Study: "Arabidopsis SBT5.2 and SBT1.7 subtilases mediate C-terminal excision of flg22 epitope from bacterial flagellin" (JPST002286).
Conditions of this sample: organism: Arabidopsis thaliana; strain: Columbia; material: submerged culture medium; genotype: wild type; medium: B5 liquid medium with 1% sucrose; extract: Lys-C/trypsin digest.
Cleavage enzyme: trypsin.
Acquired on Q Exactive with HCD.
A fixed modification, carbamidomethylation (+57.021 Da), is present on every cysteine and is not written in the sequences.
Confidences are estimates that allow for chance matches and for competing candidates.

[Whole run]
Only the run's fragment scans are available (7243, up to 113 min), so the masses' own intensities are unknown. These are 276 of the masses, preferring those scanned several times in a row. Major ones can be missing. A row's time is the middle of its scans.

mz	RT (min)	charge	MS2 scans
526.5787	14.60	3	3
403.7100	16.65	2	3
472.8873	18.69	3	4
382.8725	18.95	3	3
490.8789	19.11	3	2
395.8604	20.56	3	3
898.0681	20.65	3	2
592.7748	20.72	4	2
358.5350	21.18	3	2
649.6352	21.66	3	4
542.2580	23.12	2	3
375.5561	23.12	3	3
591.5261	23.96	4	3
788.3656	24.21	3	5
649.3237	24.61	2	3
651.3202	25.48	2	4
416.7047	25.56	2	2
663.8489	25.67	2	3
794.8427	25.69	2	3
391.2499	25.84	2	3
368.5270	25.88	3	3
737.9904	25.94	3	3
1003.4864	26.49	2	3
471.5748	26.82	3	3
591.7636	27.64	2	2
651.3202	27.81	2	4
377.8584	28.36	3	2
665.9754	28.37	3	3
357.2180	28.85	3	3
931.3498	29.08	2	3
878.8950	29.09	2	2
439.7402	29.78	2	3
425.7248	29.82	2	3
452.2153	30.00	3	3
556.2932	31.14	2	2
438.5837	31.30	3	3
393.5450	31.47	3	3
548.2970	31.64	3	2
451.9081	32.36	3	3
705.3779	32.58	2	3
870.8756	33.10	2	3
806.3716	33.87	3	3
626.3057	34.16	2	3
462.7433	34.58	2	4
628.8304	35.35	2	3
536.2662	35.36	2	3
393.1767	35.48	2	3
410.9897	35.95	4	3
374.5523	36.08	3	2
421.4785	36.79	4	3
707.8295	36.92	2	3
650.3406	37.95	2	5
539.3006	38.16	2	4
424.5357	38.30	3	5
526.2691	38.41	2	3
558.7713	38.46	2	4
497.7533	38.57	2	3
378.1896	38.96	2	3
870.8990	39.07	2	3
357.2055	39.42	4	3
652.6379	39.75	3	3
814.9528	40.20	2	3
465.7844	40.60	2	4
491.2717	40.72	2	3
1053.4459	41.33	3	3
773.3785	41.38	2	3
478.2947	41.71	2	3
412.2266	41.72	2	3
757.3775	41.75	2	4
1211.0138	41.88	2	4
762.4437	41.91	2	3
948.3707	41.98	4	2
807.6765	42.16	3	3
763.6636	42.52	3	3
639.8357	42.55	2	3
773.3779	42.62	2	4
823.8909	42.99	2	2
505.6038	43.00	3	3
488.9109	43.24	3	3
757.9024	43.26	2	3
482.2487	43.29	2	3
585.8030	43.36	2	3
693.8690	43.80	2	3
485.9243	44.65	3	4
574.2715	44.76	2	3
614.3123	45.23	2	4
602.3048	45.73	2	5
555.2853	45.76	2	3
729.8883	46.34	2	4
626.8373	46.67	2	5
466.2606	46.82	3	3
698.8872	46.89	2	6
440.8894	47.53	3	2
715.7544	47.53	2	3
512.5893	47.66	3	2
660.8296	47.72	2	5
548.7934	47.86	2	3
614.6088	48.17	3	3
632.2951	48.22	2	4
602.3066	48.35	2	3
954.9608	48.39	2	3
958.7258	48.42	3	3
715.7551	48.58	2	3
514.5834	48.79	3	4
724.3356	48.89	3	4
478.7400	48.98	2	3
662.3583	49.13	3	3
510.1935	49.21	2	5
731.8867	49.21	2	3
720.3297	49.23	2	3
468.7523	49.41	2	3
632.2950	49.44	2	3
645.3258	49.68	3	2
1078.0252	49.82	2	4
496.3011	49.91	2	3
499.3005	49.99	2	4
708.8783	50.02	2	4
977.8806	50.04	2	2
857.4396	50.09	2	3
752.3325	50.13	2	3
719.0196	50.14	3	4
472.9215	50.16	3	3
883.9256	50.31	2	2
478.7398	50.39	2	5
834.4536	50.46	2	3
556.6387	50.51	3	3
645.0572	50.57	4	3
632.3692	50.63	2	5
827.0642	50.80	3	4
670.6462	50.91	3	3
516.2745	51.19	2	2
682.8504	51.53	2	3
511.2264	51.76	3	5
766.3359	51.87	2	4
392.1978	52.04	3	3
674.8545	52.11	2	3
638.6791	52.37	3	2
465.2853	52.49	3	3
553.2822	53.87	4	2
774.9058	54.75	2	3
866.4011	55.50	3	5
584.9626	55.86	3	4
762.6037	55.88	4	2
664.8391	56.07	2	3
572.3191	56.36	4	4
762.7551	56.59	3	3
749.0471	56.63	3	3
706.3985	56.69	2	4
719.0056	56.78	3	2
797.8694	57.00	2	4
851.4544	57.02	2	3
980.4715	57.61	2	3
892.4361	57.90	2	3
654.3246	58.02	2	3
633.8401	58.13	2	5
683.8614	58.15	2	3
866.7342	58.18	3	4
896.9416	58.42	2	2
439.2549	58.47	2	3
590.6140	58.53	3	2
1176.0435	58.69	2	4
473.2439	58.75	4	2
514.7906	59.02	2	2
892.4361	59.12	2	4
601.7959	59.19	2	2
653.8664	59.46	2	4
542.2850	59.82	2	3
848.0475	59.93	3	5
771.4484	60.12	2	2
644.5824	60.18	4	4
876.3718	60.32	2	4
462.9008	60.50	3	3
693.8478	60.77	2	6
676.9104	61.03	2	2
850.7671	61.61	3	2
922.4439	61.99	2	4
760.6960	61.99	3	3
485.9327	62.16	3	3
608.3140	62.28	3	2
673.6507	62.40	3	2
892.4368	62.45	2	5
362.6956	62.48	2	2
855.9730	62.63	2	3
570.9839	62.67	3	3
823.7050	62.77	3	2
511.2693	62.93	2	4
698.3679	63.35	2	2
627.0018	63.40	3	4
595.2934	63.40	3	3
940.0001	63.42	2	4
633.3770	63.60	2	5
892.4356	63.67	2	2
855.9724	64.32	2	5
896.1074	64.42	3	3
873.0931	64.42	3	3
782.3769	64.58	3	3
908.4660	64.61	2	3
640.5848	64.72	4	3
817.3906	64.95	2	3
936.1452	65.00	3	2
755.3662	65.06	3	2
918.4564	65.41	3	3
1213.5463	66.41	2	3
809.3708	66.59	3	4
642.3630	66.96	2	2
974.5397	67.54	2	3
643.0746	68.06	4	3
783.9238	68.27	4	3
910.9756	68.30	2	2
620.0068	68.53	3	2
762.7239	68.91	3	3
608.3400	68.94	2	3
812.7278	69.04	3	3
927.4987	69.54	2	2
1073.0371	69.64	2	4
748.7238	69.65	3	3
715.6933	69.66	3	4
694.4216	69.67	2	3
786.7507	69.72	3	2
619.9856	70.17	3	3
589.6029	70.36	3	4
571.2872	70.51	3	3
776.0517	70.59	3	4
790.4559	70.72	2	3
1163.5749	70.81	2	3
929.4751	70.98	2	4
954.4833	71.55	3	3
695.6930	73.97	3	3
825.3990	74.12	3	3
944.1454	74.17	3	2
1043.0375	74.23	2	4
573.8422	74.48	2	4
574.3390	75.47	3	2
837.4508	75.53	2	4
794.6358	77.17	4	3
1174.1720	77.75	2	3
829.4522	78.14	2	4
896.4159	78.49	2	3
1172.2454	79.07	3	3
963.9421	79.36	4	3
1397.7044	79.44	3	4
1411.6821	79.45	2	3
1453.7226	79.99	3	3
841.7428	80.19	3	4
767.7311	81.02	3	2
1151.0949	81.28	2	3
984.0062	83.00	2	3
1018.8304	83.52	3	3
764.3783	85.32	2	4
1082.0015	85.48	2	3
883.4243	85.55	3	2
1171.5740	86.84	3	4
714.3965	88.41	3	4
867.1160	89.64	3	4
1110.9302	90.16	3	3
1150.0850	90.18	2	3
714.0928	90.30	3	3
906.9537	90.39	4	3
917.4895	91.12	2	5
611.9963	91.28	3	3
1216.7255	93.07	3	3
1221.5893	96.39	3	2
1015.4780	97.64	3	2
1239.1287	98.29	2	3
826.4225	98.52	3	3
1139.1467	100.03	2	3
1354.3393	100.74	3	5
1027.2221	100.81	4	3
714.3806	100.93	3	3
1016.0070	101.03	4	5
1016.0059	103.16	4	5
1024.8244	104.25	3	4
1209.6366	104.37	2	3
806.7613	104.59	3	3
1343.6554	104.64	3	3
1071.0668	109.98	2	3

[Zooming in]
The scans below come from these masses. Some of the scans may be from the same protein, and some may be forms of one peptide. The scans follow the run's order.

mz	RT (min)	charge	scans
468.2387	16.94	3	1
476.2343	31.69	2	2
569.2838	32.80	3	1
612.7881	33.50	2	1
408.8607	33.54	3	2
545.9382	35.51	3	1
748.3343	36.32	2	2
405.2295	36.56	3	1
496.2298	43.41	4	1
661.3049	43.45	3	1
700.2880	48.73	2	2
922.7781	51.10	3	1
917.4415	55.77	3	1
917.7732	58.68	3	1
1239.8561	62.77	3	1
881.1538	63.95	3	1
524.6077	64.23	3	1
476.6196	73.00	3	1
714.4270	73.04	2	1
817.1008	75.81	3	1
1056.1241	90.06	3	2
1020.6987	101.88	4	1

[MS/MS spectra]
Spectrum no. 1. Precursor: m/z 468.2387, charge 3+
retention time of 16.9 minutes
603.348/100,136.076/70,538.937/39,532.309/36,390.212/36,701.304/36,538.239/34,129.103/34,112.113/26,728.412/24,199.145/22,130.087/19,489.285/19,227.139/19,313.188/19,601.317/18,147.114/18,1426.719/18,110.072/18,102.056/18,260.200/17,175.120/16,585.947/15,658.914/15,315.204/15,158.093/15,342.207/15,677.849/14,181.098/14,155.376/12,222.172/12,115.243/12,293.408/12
Proposed sequence: NSHAQYVAGNTLK (very strong)
Source protein: ferroxidase (PSPTO_4906, Q87VN0, Pseudomonas syringae)
Peak labels: y1 at 147.114; y2 at 260.200; y5 at 532.309; y6 at 603.348; y11 2+ at 601.317; b5 at 538.239; b6 at 701.304; y1-H2O at 129.103; y1-NH3 at 130.087; imm. H at 110.072; imm. Y at 136.076

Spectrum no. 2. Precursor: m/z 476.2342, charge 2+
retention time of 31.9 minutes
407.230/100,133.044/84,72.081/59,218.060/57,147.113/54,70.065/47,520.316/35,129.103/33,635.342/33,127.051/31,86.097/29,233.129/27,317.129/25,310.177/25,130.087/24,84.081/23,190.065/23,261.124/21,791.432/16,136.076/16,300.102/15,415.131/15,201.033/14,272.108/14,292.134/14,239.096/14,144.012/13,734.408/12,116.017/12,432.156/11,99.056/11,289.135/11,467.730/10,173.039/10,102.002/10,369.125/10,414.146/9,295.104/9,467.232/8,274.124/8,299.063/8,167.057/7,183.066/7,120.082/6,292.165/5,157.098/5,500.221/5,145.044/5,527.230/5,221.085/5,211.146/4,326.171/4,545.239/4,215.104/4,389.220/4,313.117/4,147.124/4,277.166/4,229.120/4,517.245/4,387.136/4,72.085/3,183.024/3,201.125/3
Proposed sequence: CGVDLPYK (very strong)
Source protein: Non-specific lipid-transfer protein 6 (LTP6, Q9LDB4, Arabidopsis thaliana)
Peak labels: y1 at 147.113; y2 at 310.177; y3 at 407.230; y4 at 520.316; y5 at 635.342; y6 at 734.408; y7 at 791.432; b2 at 218.060; b3 at 317.129; b4 at 432.156; b5 at 545.239; y1-H2O at 129.103; y1-NH3 at 130.087; y2-H2O at 292.165; y3-H2O at 389.220; b4-H2O at 414.146; b5-H2O at 527.230; a1 at 133.044; a2 at 190.065; a3 at 289.135; a5 at 517.245; prec-H2O 2+ at 467.232; internal GV at 157.098; internal DL-CO at 201.125; internal LP at 211.146; internal VD at 215.104; internal DL at 229.120; internal PY-CO at 233.129; internal PY at 261.124; internal DLP at 326.171; imm. P at 70.065; imm. V at 72.081; imm. K-NH3 at 84.081; imm. L/I at 86.097; imm. Y at 136.076

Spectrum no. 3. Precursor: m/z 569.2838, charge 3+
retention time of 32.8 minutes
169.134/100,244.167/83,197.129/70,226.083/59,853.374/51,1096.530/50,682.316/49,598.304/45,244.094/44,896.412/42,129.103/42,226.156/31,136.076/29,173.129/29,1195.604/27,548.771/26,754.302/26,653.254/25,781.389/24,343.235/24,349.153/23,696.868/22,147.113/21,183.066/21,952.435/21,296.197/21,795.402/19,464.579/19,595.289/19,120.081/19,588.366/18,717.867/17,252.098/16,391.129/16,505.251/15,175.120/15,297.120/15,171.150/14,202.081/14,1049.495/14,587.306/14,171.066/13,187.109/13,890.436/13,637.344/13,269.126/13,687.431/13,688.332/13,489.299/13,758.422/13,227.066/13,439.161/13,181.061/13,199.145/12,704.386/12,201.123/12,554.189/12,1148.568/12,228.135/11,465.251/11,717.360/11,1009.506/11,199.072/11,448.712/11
Proposed sequence: ENAPVVSIDGHEDVPK (very strong)
Source protein: KDEL-tailed cysteine endopeptidase CEP1 (CEP1, Q9FGR9, Arabidopsis thaliana)
Peak labels: y1 at 147.113; y2 at 244.167; y3 at 343.235; y5 at 587.306; y7 at 781.389; y8 at 896.412; y8 2+ at 448.712; y9 at 1009.506; y9 2+ at 505.251; y10 at 1096.530; y10 2+ at 548.771; y11 at 1195.604; y11 2+ at 598.304; y13 3+ at 464.579; b2 at 244.094; b13 2+ at 682.316; y1-H2O at 129.103; y2-H2O at 226.156; b2-H2O at 226.083; b2-NH3 at 227.066; b3-H2O at 297.120; internal PVV at 296.197; internal DGHE at 439.161

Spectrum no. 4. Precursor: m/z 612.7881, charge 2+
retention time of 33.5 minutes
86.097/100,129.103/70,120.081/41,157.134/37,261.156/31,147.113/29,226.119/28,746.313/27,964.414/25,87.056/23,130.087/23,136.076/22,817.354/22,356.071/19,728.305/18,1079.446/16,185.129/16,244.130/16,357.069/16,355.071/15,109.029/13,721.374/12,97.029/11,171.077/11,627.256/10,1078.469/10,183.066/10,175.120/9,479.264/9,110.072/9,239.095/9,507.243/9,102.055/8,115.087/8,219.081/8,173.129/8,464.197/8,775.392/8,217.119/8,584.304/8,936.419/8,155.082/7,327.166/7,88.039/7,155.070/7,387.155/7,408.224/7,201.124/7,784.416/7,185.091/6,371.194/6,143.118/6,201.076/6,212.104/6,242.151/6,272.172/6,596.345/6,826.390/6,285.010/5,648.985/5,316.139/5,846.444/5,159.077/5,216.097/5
Proposed sequence: DMDRLDAFNK (strong)
Source protein: Protein trichome birefringence-like 37 (TBL37, O22960, Arabidopsis thaliana)
Peak labels: y1 at 147.113; y2 at 261.156; y3 at 408.224; y4 at 479.264; b6 at 746.313; b7 at 817.354; b8 at 964.414; b9 at 1078.469; y1-H2O at 129.103; y1-NH3 at 130.087; y2-NH3 at 244.130; y7-NH3 at 846.444; b6-H2O at 728.305; a1 at 88.039; a2 at 219.081; imm. L/I at 86.097; imm. N at 87.056; imm. F at 120.081

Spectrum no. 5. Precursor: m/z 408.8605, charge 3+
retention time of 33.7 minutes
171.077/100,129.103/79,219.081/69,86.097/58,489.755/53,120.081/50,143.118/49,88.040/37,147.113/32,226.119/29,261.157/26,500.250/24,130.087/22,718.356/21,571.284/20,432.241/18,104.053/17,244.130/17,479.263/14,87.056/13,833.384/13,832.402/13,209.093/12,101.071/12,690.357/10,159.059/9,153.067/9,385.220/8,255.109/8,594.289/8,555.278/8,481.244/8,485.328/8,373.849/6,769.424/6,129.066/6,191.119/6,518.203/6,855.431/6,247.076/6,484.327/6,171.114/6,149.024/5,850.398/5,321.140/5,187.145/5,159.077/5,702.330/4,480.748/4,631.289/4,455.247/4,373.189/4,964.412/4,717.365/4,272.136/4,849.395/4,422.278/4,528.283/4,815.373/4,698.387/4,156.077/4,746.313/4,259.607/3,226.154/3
The same neutral mass as scan 4, at another charge and at about the same time. Shared peaks include scan 4's b6, b8, y1, y2 and y4.
Proposed sequence: DMDRLDAFNK (very strong)
Source protein: Protein trichome birefringence-like 37 (TBL37, O22960, Arabidopsis thaliana)
Peak labels: y1 at 147.113; y2 at 261.157; y4 at 479.263; y5 at 594.289; y7 2+ at 432.241; y8 2+ at 489.755; y9 2+ at 555.278; b2 at 247.076; b4 at 518.203; b4 2+ at 259.607; b5 at 631.289; b6 at 746.313; b8 at 964.412; y1-H2O at 129.103; y1-NH3 at 130.087; y2-NH3 at 244.130; y6-NH3 at 690.357; y8-H2O 2+ at 480.748; y8-NH3 2+ at 481.244; a1 at 88.040; a2 at 219.081; internal DR at 272.136; internal DRL at 385.220; internal DRLD at 500.250; imm. L/I at 86.097; imm. N at 87.056; imm. M at 104.053; imm. F at 120.081

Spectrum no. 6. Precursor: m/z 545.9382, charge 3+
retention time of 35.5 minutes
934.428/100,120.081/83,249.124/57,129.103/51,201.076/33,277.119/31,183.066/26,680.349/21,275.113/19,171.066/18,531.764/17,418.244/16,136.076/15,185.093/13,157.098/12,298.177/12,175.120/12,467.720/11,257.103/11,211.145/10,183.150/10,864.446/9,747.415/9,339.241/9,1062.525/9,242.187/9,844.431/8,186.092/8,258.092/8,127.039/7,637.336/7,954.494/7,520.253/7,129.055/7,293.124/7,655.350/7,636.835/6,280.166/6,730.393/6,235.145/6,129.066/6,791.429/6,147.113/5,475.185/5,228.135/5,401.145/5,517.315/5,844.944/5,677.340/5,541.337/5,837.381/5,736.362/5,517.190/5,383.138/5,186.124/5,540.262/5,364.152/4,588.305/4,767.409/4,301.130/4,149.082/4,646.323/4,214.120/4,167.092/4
Proposed sequence: FESPLKPCCVGVSR (very strong)
Source protein: GDSL esterase/lipase At5g03610 (At5g03610, Q9LZS7, Arabidopsis thaliana)
Peak labels: y1 at 175.120; y4 at 418.244; y5 at 517.315; y6 at 677.340; y7 at 837.381; y8 at 934.428; y8 2+ at 467.720; y9 at 1062.525; y9 2+ at 531.764; y10 2+ at 588.305; y11 2+ at 636.835; y12 2+ at 680.349; b2 at 277.119; b3 at 364.152; y13-NH3 2+ at 736.362; a2 at 249.124; prec-NH3 3+ at 540.262; internal VG-CO at 129.103; internal VG at 157.098; internal PL-CO at 183.150; internal SP at 185.093; internal PL at 211.145; internal LK at 242.187; internal PC at 258.092; internal SPL-H2O at 280.166; internal SPL at 298.177; internal PLK at 339.241; internal PCCV at 517.190; imm. F at 120.081; y11 2+ isotope at 637.336

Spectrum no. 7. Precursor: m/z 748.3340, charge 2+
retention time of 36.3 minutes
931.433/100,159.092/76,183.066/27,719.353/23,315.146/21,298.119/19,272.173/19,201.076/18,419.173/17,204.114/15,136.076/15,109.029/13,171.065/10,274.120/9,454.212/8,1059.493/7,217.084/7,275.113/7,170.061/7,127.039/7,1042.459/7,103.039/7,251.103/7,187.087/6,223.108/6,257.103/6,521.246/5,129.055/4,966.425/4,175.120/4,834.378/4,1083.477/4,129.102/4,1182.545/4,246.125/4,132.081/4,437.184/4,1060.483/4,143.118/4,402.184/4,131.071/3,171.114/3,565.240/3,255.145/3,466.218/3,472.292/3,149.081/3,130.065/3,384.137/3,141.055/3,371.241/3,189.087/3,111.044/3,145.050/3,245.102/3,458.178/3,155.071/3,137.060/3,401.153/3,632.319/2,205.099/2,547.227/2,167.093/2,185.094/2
Proposed sequence: YSWQPDSCTVPR (very strong)
Source protein: Protein trichome birefringence-like 37 (TBL37, O22960, Arabidopsis thaliana)
Peak labels: y1 at 175.120; y2 at 272.173; y3 at 371.241; y4 at 472.292; y5 at 632.319; y6 at 719.353; y7 at 834.378; y8 at 931.433; y8 2+ at 466.218; y9 at 1059.493; b2 at 251.103; b3 at 437.184; b4 at 565.240; y2-NH3 at 255.145; y9-NH3 at 1042.459; y9-H2O 2+ at 521.246; b3-H2O at 419.173; b4-H2O at 547.227; a2 at 223.108; internal SW-CO at 246.125; internal SW at 274.120; internal WQ at 315.146; imm. Y at 136.076; imm. W at 159.092

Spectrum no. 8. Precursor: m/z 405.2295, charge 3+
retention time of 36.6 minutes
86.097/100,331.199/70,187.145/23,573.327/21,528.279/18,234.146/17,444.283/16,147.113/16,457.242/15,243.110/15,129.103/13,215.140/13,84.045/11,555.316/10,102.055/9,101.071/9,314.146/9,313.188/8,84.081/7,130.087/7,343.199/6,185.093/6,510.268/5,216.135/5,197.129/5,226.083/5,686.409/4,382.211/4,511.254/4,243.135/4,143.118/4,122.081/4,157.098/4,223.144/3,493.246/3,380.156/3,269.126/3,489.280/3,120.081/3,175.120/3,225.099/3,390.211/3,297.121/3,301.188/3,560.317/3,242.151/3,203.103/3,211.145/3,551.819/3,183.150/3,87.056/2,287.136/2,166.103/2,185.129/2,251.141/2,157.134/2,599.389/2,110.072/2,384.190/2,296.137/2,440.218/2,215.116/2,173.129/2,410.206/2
Proposed sequence: TIQNALELPSK (very strong)
Source protein: Non-specific lipid-transfer protein 6 (LTP6, Q9LDB4, Arabidopsis thaliana)
Peak labels: y1 at 147.113; y2 at 234.146; y3 at 331.199; y3 2+ at 166.103; y4 at 444.283; y5 at 573.327; y6 at 686.409; b2 at 215.140; b3 at 343.199; b4 at 457.242; b5 at 528.279; y1-H2O at 129.103; y1-NH3 at 130.087; y2-H2O at 216.135; y3-H2O at 313.188; y3-H2O 2+ at 157.098; y5-H2O at 555.316; b2-H2O at 197.129; b4-NH3 at 440.218; b5-H2O at 510.268; b5-NH3 at 511.254; a2 at 187.145; internal AL-CO at 157.134; internal LP-CO at 183.150; internal PS at 185.093; internal AL at 185.129; internal LP at 211.145; internal QN-CO at 215.116; internal IQ at 242.151; internal QN at 243.110; internal LE at 243.135; internal QNA at 314.146; imm. E-H2O at 84.045; imm. K-NH3 at 84.081; imm. L/I at 86.097; imm. N at 87.056; imm. Q at 101.071; imm. E at 102.055

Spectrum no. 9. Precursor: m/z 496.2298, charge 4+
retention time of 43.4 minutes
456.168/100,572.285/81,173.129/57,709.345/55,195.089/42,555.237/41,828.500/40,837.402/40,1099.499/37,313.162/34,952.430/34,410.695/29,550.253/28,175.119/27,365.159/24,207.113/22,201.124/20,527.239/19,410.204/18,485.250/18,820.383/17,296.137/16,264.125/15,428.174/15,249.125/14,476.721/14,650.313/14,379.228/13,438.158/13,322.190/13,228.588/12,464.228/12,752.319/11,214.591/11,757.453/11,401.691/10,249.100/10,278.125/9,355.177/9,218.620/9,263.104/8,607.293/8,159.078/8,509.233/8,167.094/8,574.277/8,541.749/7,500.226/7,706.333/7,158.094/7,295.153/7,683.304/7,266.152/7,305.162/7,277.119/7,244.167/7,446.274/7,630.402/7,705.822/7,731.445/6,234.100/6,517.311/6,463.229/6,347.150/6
Proposed sequence: HGTCVQSIFDQHSYFR (very strong)
Source protein: Ribonuclease T2 family protein (At1g14210, F4HUG9, Arabidopsis thaliana)
Peak labels: y1 at 175.119; y2 at 322.190; y3 at 485.250; y4 at 572.285; y5 at 709.345; y5 2+ at 355.177; y6 at 837.402; y7 at 952.430; y7 2+ at 476.721; y8 at 1099.499; y8 2+ at 550.253; y10 2+ at 650.313; b2 at 195.089; b3 at 296.137; b4 at 456.168; b4 2+ at 228.588; b5 at 555.237; b5 2+ at 278.125; b6 at 683.304; b12 2+ at 705.822; y1-NH3 at 158.094; y2-NH3 at 305.162; y6-NH3 at 820.383; y6-H2O 2+ at 410.204; y6-NH3 2+ at 410.695; y8-NH3 2+ at 541.749; b4-H2O at 438.158; b7-H2O at 752.319; a2 at 167.094; a4 at 428.174; a5 at 527.239; internal GT at 159.078; internal SI-CO at 173.129; internal SI at 201.124; internal FD at 263.104

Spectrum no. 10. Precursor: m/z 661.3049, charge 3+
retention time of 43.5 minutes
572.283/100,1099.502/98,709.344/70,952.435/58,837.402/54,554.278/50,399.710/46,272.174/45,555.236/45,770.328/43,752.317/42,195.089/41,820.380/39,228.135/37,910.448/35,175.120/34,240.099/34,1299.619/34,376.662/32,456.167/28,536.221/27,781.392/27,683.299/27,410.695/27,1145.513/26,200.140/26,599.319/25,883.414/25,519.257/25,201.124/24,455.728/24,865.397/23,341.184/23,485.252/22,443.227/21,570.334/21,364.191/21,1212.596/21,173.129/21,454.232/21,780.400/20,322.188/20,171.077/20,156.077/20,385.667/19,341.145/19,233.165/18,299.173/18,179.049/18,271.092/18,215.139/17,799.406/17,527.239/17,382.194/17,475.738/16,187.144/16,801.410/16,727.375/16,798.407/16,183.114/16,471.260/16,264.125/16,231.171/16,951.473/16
The same neutral mass as scan 9, in a different charge state and at about the same time. Recurring here: scan 9's y1, y2, y3, y4, y5, y6, y7 and y8.
Proposed sequence: HGTCVQSIFDQHSYFR (very strong)
Source protein: Ribonuclease T2 family protein (At1g14210, F4HUG9, Arabidopsis thaliana)
Peak labels: y1 at 175.120; y2 at 322.188; y3 at 485.252; y4 at 572.283; y5 at 709.344; y6 at 837.402; y7 at 952.435; y8 at 1099.502; y9 at 1212.596; y10 at 1299.619; b2 at 195.089; b4 at 456.167; b5 at 555.236; b6 at 683.299; b7 at 770.328; b7 2+ at 385.667; b8 at 883.414; b10 at 1145.513; y4-H2O at 554.278; y6-NH3 at 820.380; y6-NH3 2+ at 410.695; b7-H2O at 752.317; b7-H2O 2+ at 376.662; b8-H2O at 865.397; a5 at 527.239; internal SI-CO at 173.129; internal SI-H2O at 183.114; internal VQ-CO at 200.140; internal SI at 201.124; internal VQ at 228.135

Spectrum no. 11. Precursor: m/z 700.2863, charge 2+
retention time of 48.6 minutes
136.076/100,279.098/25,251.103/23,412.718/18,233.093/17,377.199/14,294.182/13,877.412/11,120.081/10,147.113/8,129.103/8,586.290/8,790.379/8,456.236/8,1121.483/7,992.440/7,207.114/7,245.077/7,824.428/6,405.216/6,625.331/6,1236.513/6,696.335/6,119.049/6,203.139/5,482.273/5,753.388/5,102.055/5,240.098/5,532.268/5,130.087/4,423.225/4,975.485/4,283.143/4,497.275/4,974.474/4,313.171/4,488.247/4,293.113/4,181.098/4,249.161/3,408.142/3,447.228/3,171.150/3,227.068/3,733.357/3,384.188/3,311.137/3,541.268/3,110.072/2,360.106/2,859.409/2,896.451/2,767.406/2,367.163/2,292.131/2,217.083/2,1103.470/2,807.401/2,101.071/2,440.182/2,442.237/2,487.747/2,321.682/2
Proposed sequence: YDEDSGFYEFK (very strong)
Source protein: Lipoprotein, putative (PSPTO_2350, Q883K7, Pseudomonas syringae)
Peak labels: y1 at 147.113; y2 at 294.182; y3 at 423.225; y4 at 586.290; y5 at 733.357; y6 at 790.379; y7 at 877.412; y8 at 992.440; y9 at 1121.483; y10 at 1236.513; b2 at 279.098; b3 at 408.142; y1-H2O at 129.103; y1-NH3 at 130.087; y3-H2O at 405.216; y7-H2O at 859.409; y9-H2O at 1103.470; a2 at 251.103; internal DE-CO at 217.083; internal DE-H2O at 227.068; internal DE at 245.077; internal FY-CO at 283.143; internal SGF at 292.131; internal YE at 293.113; internal FY at 311.137; internal DED at 360.106; internal FYE at 440.182; imm. E at 102.055; imm. F at 120.081; imm. Y at 136.076

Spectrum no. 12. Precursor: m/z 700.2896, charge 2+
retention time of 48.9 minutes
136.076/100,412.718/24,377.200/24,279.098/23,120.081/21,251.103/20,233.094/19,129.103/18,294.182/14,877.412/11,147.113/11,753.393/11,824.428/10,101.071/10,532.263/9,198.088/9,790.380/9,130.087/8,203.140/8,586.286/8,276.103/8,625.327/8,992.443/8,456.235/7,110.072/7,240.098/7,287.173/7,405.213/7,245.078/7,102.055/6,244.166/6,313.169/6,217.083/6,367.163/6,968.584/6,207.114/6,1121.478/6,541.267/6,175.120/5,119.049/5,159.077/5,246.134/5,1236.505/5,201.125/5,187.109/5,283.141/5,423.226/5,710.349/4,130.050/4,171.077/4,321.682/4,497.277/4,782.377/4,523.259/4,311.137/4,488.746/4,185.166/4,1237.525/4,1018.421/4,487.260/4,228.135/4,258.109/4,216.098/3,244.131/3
Same precursor as scan 11 and at about the same time. The peaks in common include that scan's y2, y3, y4, y6, y7, y8, y9 and y10.
Proposed sequence: YDEDSGFYEFK (very strong)
Source protein: Lipoprotein, putative (PSPTO_2350, Q883K7, Pseudomonas syringae)
Peak labels: y1 at 147.113; y2 at 294.182; y3 at 423.226; y4 at 586.286; y6 at 790.380; y7 at 877.412; y8 at 992.443; y9 at 1121.478; y10 at 1236.505; b2 at 279.098; y1-H2O at 129.103; y1-NH3 at 130.087; y3-H2O at 405.213; a2 at 251.103; internal DE-CO at 217.083; internal DE at 245.078; internal FY at 311.137; imm. E at 102.055; imm. F at 120.081; imm. Y at 136.076

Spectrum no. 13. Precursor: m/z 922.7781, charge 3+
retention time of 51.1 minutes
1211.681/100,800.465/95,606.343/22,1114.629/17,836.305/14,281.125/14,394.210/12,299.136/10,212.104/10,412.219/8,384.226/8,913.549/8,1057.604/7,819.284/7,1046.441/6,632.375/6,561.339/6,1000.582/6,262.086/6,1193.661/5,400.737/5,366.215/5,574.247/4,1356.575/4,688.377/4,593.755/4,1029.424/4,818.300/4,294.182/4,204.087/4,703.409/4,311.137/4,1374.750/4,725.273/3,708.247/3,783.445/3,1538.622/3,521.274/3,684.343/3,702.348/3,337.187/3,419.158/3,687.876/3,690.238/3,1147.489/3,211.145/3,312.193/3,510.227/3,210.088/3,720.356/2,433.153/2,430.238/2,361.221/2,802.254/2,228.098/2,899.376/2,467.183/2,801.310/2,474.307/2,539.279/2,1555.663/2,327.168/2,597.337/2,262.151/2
Proposed sequence: TCNGQM(+15.99)QPLTGSTYPGGSLPAASIVSR (very strong)
Source protein: Protein trichome birefringence-like 37 (TBL37, O22960, Arabidopsis thaliana)
Peak labels: y2 at 262.151; y3 at 361.221; y4 at 474.307; y5 at 561.339; y6 at 632.375; y7 at 703.409; y8 at 800.465; y8 2+ at 400.737; y9 at 913.549; y10 at 1000.582; y11 at 1057.604; y12 at 1114.629; y13 at 1211.681; y13 2+ at 606.343; y14 at 1374.750; y14 2+ at 687.876; b2 at 262.086; b4 at 433.153; b6 at 708.247; b7 at 836.305; b9 at 1046.441; b10 at 1147.489; b14 at 1555.663; y8-NH3 at 783.445; y13-H2O at 1193.661; y13-H2O 2+ at 597.337; b6-H2O at 690.238; b7-H2O at 818.300; b7-NH3 at 819.284; b9-NH3 at 1029.424; b14-NH3 at 1538.622; internal PL at 211.145; internal PGG at 212.104; internal PLT-H2O at 294.182; internal PGGS at 299.136; internal PLT at 312.193; internal PAAS at 327.168; internal PGGSL at 412.219; y14 2+ isotope at 688.377

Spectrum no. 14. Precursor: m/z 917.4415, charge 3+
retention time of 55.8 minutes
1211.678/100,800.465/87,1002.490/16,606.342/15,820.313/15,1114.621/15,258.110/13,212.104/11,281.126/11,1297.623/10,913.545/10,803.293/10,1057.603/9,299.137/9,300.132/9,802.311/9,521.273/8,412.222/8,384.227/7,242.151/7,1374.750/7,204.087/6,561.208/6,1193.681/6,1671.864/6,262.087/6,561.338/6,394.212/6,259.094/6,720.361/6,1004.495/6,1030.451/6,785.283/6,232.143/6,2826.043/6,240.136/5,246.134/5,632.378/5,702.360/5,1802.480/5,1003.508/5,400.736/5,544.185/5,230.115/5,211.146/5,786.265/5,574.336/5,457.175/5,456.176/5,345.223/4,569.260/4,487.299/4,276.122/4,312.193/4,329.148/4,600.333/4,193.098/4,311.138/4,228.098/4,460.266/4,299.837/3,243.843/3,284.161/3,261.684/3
Compared with scan 13, the neutral mass is about 16.01 Da lighter. The peaks in common include that scan's y8, y8 2+, y9, y11, y12, y13, y13 2+ and y14. Moved by the same mass: scan 13's b7 to 820.313, b9 to 1030.451.
Proposed sequence: TCNGQMQPLTGSTYPGGSLPAASIVSR (strong)
Source protein: Protein trichome birefringence-like 37 (TBL37, O22960, Arabidopsis thaliana)
Peak labels: y5 at 561.338; y6 at 632.378; y8 at 800.465; y8 2+ at 400.736; y9 at 913.545; y11 at 1057.603; y12 at 1114.621; y13 at 1211.678; y13 2+ at 606.342; y14 at 1374.750; b2 at 262.087; b5 at 561.208; b7 at 820.313; b9 at 1030.451; y13-H2O at 1193.681; b5-NH3 at 544.185; b7-H2O at 802.311; b7-NH3 at 803.293; internal PL at 211.146; internal PGG at 212.104; internal AAS at 230.115; internal PAA at 240.136; internal PGGS at 299.137; internal NGQ at 300.132; internal PLT at 312.193; internal PGGSL at 412.222

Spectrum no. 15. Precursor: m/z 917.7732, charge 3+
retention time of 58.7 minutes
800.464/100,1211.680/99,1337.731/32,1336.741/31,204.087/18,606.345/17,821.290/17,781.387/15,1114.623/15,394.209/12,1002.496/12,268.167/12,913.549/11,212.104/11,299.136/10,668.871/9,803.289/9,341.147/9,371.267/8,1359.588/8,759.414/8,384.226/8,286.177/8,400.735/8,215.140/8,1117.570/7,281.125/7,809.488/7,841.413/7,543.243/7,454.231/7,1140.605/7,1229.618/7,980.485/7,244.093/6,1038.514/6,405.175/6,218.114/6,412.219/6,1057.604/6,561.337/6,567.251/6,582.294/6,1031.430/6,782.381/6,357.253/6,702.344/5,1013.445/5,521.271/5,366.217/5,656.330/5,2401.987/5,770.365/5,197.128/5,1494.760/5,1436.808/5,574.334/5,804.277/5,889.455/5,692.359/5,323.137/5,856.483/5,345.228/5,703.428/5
Against scan 14, this peptide measures about 1.00 Da heavier. Recurring here: that scan's y5, y8, y8 2+, y9, y11, y12, y13 and y13 2+. Moved by the same mass: scan 14's b7 to 821.290, b9 to 1031.430.
Proposed sequence: TCN(+0.98)GQMQPLTGSTYPGGSLPAASIVSR (moderate) or TCNGQMQ(+0.98)PLTGSTYPGGSLPAASIVSR (very weak) or TCNGQ(+0.98)MQPLTGSTYPGGSLPAASIVSR (very weak)
Source protein: Protein trichome birefringence-like 37 (TBL37, O22960, Arabidopsis thaliana)
Peak labels for the first candidate: y5 at 561.337; y8 at 800.464; y8 2+ at 400.735; y9 at 913.549; y11 at 1057.604; y12 at 1114.623; y13 at 1211.680; y13 2+ at 606.345; b7 at 821.290; b9 at 1031.430; b7-H2O at 803.289; internal LT-H2O at 197.128; internal PGG at 212.104; internal LT at 215.140; internal PGGS at 299.136; internal PGGSL at 412.219

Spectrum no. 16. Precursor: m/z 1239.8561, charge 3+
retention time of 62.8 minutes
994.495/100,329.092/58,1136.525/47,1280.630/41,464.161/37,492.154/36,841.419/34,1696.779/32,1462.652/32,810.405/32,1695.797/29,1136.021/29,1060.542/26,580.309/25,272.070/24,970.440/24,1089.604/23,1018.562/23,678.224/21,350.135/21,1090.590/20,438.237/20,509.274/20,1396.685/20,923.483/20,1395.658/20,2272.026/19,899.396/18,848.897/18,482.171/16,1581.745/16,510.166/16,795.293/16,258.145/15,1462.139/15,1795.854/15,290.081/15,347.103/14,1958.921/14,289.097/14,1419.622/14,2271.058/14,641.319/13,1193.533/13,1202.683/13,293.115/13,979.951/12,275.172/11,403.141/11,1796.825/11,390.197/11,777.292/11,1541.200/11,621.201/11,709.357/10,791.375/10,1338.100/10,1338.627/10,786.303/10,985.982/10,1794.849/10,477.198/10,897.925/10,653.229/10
Proposed sequence: ECGYEGVSYCQNPSEYVNWDGYHLTEAAYQK (very strong)
Source protein: GDSL esterase/lipase At1g28660 (At1g28660, Q9FPE4, Arabidopsis thaliana)
Peak labels: y2 at 275.172; y3 at 438.237; y4 at 509.274; y5 at 580.309; y6 at 709.357; y7 at 810.405; y8 at 923.483; y9 at 1060.542; y11 at 1280.630; y12 at 1395.658; y13 at 1581.745; y13 2+ at 791.375; y14 at 1695.797; y15 at 1794.849; y15 2+ at 897.925; y19 at 2271.058; y19 2+ at 1136.021; y24 2+ at 1462.139; b2 at 290.081; b3 at 347.103; b4 at 510.166; b7 at 795.293; y2-NH3 at 258.145; y16-H2O 2+ at 970.440; b2-H2O at 272.070; b3-H2O at 329.092; b4-H2O at 492.154; b5-H2O at 621.201; b6-H2O at 678.224; b7-H2O at 777.292; a4 at 482.171; internal CQ at 289.097; internal YE at 293.115; internal GYE at 350.135; internal CQN at 403.141; internal PSEY at 477.198; y19 2+ isotope at 1136.525; y24 2+ isotope at 1462.652; y15 isotope at 1795.854

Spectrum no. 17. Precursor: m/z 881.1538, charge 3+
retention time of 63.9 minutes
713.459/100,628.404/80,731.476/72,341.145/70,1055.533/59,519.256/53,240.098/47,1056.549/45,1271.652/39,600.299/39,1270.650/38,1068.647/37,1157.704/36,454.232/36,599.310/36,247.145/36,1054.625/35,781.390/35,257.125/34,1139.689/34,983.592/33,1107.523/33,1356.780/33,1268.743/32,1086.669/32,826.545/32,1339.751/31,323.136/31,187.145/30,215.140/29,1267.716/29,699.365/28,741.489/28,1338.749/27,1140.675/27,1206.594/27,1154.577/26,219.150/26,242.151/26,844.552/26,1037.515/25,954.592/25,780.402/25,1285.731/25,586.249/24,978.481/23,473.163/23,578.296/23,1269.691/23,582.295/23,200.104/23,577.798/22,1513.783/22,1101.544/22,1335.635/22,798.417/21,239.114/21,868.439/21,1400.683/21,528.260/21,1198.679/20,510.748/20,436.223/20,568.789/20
Proposed sequence: unknown

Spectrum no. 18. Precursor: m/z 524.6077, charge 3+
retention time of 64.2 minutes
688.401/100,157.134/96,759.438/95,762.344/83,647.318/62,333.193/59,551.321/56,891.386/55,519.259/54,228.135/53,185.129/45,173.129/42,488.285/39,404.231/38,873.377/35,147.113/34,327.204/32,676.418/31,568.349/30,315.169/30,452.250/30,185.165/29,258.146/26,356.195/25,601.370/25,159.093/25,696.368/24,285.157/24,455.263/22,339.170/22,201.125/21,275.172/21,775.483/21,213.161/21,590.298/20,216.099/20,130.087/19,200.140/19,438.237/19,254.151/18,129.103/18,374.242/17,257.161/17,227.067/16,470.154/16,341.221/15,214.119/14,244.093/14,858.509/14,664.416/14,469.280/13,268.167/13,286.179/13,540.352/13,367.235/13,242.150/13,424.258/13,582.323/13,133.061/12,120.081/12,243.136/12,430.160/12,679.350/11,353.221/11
Proposed sequence: VLNLGAIEDGADAWK (very strong)
Source protein: Protein trichome birefringence-like 37 (TBL37, O22960, Arabidopsis thaliana)
Peak labels: y1 at 147.113; y2 at 333.193; y3 at 404.231; y4 at 519.259; y5 at 590.298; y6 at 647.318; y7 at 762.344; y8 at 891.386; b2 at 213.161; b3 at 327.204; b6 at 568.349; y1-H2O at 129.103; y1-NH3 at 130.087; y8-H2O at 873.377; b6-NH3 at 551.321; a2 at 185.165; a6 at 540.352; internal LGA at 242.150; internal DGA at 244.093; internal NLG at 285.157; internal LNL at 341.221; internal NLGA at 356.195; imm. W at 159.093
Probable second peptide in the scan: ALTVNTNVASLNVQK (3+), giving b2 at 185.129; y2 at 275.172; b3 at 286.179; y3 at 374.242; y4 at 488.285; y5 at 601.370; y6 at 688.401; y7 at 759.438; y8 at 858.509

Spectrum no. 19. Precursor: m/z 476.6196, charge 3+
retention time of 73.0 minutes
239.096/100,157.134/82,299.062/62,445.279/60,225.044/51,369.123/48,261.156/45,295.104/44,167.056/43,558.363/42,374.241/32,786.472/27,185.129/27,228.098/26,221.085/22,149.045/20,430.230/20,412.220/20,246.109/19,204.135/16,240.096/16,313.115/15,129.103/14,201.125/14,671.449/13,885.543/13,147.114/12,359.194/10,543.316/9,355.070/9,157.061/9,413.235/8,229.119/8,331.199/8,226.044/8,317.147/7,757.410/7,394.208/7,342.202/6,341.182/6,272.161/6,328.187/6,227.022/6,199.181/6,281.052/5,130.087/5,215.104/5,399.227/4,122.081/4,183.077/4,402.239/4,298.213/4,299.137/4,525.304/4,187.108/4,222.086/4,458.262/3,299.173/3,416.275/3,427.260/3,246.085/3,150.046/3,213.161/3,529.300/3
Proposed sequence: AISSAIVDLIALGGK (very strong)
Source protein: GDSL esterase/lipase At1g28660 (At1g28660, Q9FPE4, Arabidopsis thaliana)
Peak labels: y1 at 147.114; y2 at 204.135; y3 at 261.156; y4 at 374.241; y5 at 445.279; y6 at 558.363; y7 at 671.449; y8 at 786.472; y9 at 885.543; b2 at 185.129; b3 at 272.161; b4 at 359.194; b5 at 430.230; b6 at 543.316; b8 at 757.410; y1-H2O at 129.103; y1-NH3 at 130.087; y2-NH3 at 187.108; b4-H2O at 341.182; b5-H2O at 412.220; b6-H2O at 525.304; a2 at 157.134; a4 at 331.199; a5 at 402.239; internal IS at 201.125; internal IV at 213.161; internal VD at 215.104; internal SSA-H2O at 228.098; internal DL at 229.119; internal SSA at 246.109; internal LIA at 298.213; internal ALGG at 299.173; internal IVD at 328.187; internal DLI at 342.202; internal AIVD at 399.227

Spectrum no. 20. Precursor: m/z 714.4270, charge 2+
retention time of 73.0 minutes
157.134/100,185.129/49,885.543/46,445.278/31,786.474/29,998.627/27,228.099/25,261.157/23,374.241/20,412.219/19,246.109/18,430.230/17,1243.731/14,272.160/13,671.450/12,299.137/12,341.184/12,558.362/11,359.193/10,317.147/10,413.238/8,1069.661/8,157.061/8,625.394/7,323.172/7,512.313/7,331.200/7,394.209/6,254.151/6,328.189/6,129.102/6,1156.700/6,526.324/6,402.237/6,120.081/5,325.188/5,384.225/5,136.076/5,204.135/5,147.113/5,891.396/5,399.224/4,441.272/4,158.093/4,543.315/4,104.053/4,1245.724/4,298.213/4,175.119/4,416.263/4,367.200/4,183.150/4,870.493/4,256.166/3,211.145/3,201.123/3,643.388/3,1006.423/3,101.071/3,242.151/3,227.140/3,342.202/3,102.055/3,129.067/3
Same neutral mass as scan 19, in a different charge state and at about the same time. The peaks in common include scan 19's y2, y3, y4, y5, y6, y7, y8 and y9.
Proposed sequence: AISSAIVDLIALGGK (very strong)
Source protein: GDSL esterase/lipase At1g28660 (At1g28660, Q9FPE4, Arabidopsis thaliana)
Peak labels: y1 at 147.113; y2 at 204.135; y3 at 261.157; y4 at 374.241; y5 at 445.278; y6 at 558.362; y7 at 671.450; y8 at 786.474; y9 at 885.543; y10 at 998.627; y11 at 1069.661; y12 at 1156.700; y13 at 1243.731; b2 at 185.129; b3 at 272.160; b4 at 359.193; b5 at 430.230; b6 at 543.315; b9 at 870.493; y1-H2O at 129.102; b3-H2O at 254.151; b4-H2O at 341.184; b5-H2O at 412.219; a2 at 157.134; a4 at 331.200; a5 at 402.237; internal IS at 201.123; internal SSA-H2O at 228.099; internal ALG at 242.151; internal SSA at 246.109; internal LIA at 298.213; internal IVD at 328.189; internal DLI at 342.202; internal AIVD at 399.224; internal DLIA at 413.238; internal IVDL at 441.272

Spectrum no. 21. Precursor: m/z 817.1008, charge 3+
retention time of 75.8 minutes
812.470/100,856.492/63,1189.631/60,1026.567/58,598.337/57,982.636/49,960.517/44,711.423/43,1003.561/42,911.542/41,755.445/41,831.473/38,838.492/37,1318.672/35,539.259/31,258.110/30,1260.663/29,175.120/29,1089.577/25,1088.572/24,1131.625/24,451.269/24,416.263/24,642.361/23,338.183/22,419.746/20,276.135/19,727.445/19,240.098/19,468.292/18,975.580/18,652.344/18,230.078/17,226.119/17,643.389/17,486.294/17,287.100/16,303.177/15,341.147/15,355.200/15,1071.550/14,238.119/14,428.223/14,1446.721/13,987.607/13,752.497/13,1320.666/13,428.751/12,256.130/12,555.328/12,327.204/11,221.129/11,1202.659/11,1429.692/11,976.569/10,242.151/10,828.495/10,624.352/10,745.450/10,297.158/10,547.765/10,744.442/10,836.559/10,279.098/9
Proposed sequence: RTPLSSLTFQEYDVTLFLYR (very strong)
Source protein: Protein trichome birefringence-like 37 (TBL37, O22960, Arabidopsis thaliana)
Peak labels: y1 at 175.120; y2 at 338.183; y3 at 451.269; y4 at 598.337; y5 at 711.423; y6 at 812.470; y7 at 911.542; y8 at 1026.567; y9 at 1189.631; y10 at 1318.672; y11 at 1446.721; b4 at 468.292; b5 at 555.328; b6 at 642.361; b7 at 755.445; b8 at 856.492; b8 2+ at 428.751; b9 at 1003.561; b10 at 1131.625; b11 at 1260.663; b6-H2O at 624.352; b8-H2O 2+ at 419.746; a7 at 727.445; a8 at 828.495; internal QE-H2O at 240.098; internal QE at 258.110; internal FQ at 276.135; internal YD at 279.098

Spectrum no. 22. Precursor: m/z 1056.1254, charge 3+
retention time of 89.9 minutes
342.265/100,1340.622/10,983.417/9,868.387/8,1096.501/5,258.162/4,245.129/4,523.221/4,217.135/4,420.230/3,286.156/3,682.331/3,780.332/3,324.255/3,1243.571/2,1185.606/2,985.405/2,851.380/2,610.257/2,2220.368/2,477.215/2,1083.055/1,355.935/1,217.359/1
Proposed sequence: WVFDASYPFYDSSTCPFIDGEFDCLK (strong)
Source protein: Protein trichome birefringence-like 37 (TBL37, O22960, Arabidopsis thaliana)
Peak labels: y3 at 420.230; y5 at 682.331; y7 at 868.387; y8 at 983.417; y9 at 1096.501; y10 at 1243.571; y11 at 1340.622; b2 at 286.156; b7-H2O at 851.380; a2 at 258.162; internal PFYD at 523.221; internal PFYDS at 610.257

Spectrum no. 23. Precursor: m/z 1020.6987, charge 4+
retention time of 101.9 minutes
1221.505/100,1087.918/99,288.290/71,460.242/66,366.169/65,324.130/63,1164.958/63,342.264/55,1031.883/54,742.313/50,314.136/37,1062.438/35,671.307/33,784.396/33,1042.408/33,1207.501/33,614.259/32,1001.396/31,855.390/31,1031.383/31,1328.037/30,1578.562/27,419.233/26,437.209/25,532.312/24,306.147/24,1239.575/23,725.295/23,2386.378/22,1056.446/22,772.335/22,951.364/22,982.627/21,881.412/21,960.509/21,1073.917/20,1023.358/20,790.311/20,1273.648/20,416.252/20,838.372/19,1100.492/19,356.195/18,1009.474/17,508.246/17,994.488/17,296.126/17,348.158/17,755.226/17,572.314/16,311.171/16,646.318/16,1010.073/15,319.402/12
Proposed sequence: DAHPSTYGGDGGTDCSHWCLPGLPDTWNQLLYAALSM(+15.99) (strong)
Source protein: Protein trichome birefringence-like 37 (TBL37, O22960, Arabidopsis thaliana)
Peak labels: y3 at 366.169; y4 at 437.209; y5 at 508.246; y6 at 671.307; y7 at 784.396; b3 at 324.130; b7 at 772.335; b10 at 1001.396; b16 at 1578.562; b18 2+ at 951.364; b19 2+ at 1031.383; b20 2+ at 1087.918; b22 2+ at 1164.958; b23 2+ at 1221.505; y3-H2O at 348.158; b6-H2O 2+ at 296.126; internal YAA at 306.147; internal PDT at 314.136; internal NQL at 356.195; internal LYAA at 419.233; internal PDTWN at 614.259; internal PDTWNQ at 742.313; b19 2+ isotope at 1031.883

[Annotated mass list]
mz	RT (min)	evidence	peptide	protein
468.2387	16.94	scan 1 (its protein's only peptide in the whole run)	NSHAQYVAGNTLK	ferroxidase (Q87VN0) (rests on one peptide)
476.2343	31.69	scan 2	CGVDLPYK	LTP6
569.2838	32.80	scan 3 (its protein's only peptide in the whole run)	ENAPVVSIDGHEDVPK	CEP1 (rests on one peptide)
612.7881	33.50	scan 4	DMDRLDAFNK	TBL37
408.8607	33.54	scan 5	DMDRLDAFNK	TBL37
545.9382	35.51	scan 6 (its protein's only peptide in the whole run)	FESPLKPCCVGVSR	At5g03610 (rests on one peptide)
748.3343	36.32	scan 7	YSWQPDSCTVPR	TBL37
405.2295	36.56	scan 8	TIQNALELPSK	LTP6
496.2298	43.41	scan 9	HGTCVQSIFDQHSYFR	Ribonuclease T2 family protein (F4HUG9)
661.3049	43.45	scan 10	HGTCVQSIFDQHSYFR	Ribonuclease T2 family protein (F4HUG9)
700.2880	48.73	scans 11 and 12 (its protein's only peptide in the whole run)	YDEDSGFYEFK	Lipoprotein, putative (Q883K7) (rests on one peptide)
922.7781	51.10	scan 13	TCNGQM(+15.99)QPLTGSTYPGGSLPAASIVSR	TBL37
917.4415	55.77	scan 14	TCNGQMQPLTGSTYPGGSLPAASIVSR	TBL37
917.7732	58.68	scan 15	TCN(+0.98)GQMQPLTGSTYPGGSLPAASIVSR (uncertain)	TBL37
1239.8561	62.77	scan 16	ECGYEGVSYCQNPSEYVNWDGYHLTEAAYQK	At1g28660
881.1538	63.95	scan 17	not assigned	-
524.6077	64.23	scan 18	VLNLGAIEDGADAWK	TBL37
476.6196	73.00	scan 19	AISSAIVDLIALGGK	At1g28660
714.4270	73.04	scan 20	AISSAIVDLIALGGK	At1g28660
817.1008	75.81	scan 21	RTPLSSLTFQEYDVTLFLYR	TBL37
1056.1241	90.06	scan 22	WVFDASYPFYDSSTCPFIDGEFDCLK	TBL37
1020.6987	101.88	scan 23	DAHPSTYGGDGGTDCSHWCLPGLPDTWNQLLYAALSM(+15.99)	TBL37

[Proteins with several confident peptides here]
- Scans 2 and 8: 2 peptides of Non-specific lipid-transfer protein 6 (LTP6, Q9LDB4, Arabidopsis thaliana). These scans cover residues 84-102 of its 113 residues.
- Scans 4, 5, 7, 13, 14, 15, 18, 21, 22 and 23: 7 peptides of Protein trichome birefringence-like 37 (TBL37, O22960, Arabidopsis thaliana). These scans cover residues 72-97, 108-119, 167-186, 201-215, 250-259, 300-326 and 349-385 of its 385 residues.
- Scans 16, 19 and 20: 2 peptides of GDSL esterase/lipase At1g28660 (At1g28660, Q9FPE4, Arabidopsis thaliana). These scans cover residues 204-218 and 326-356 of its 383 residues.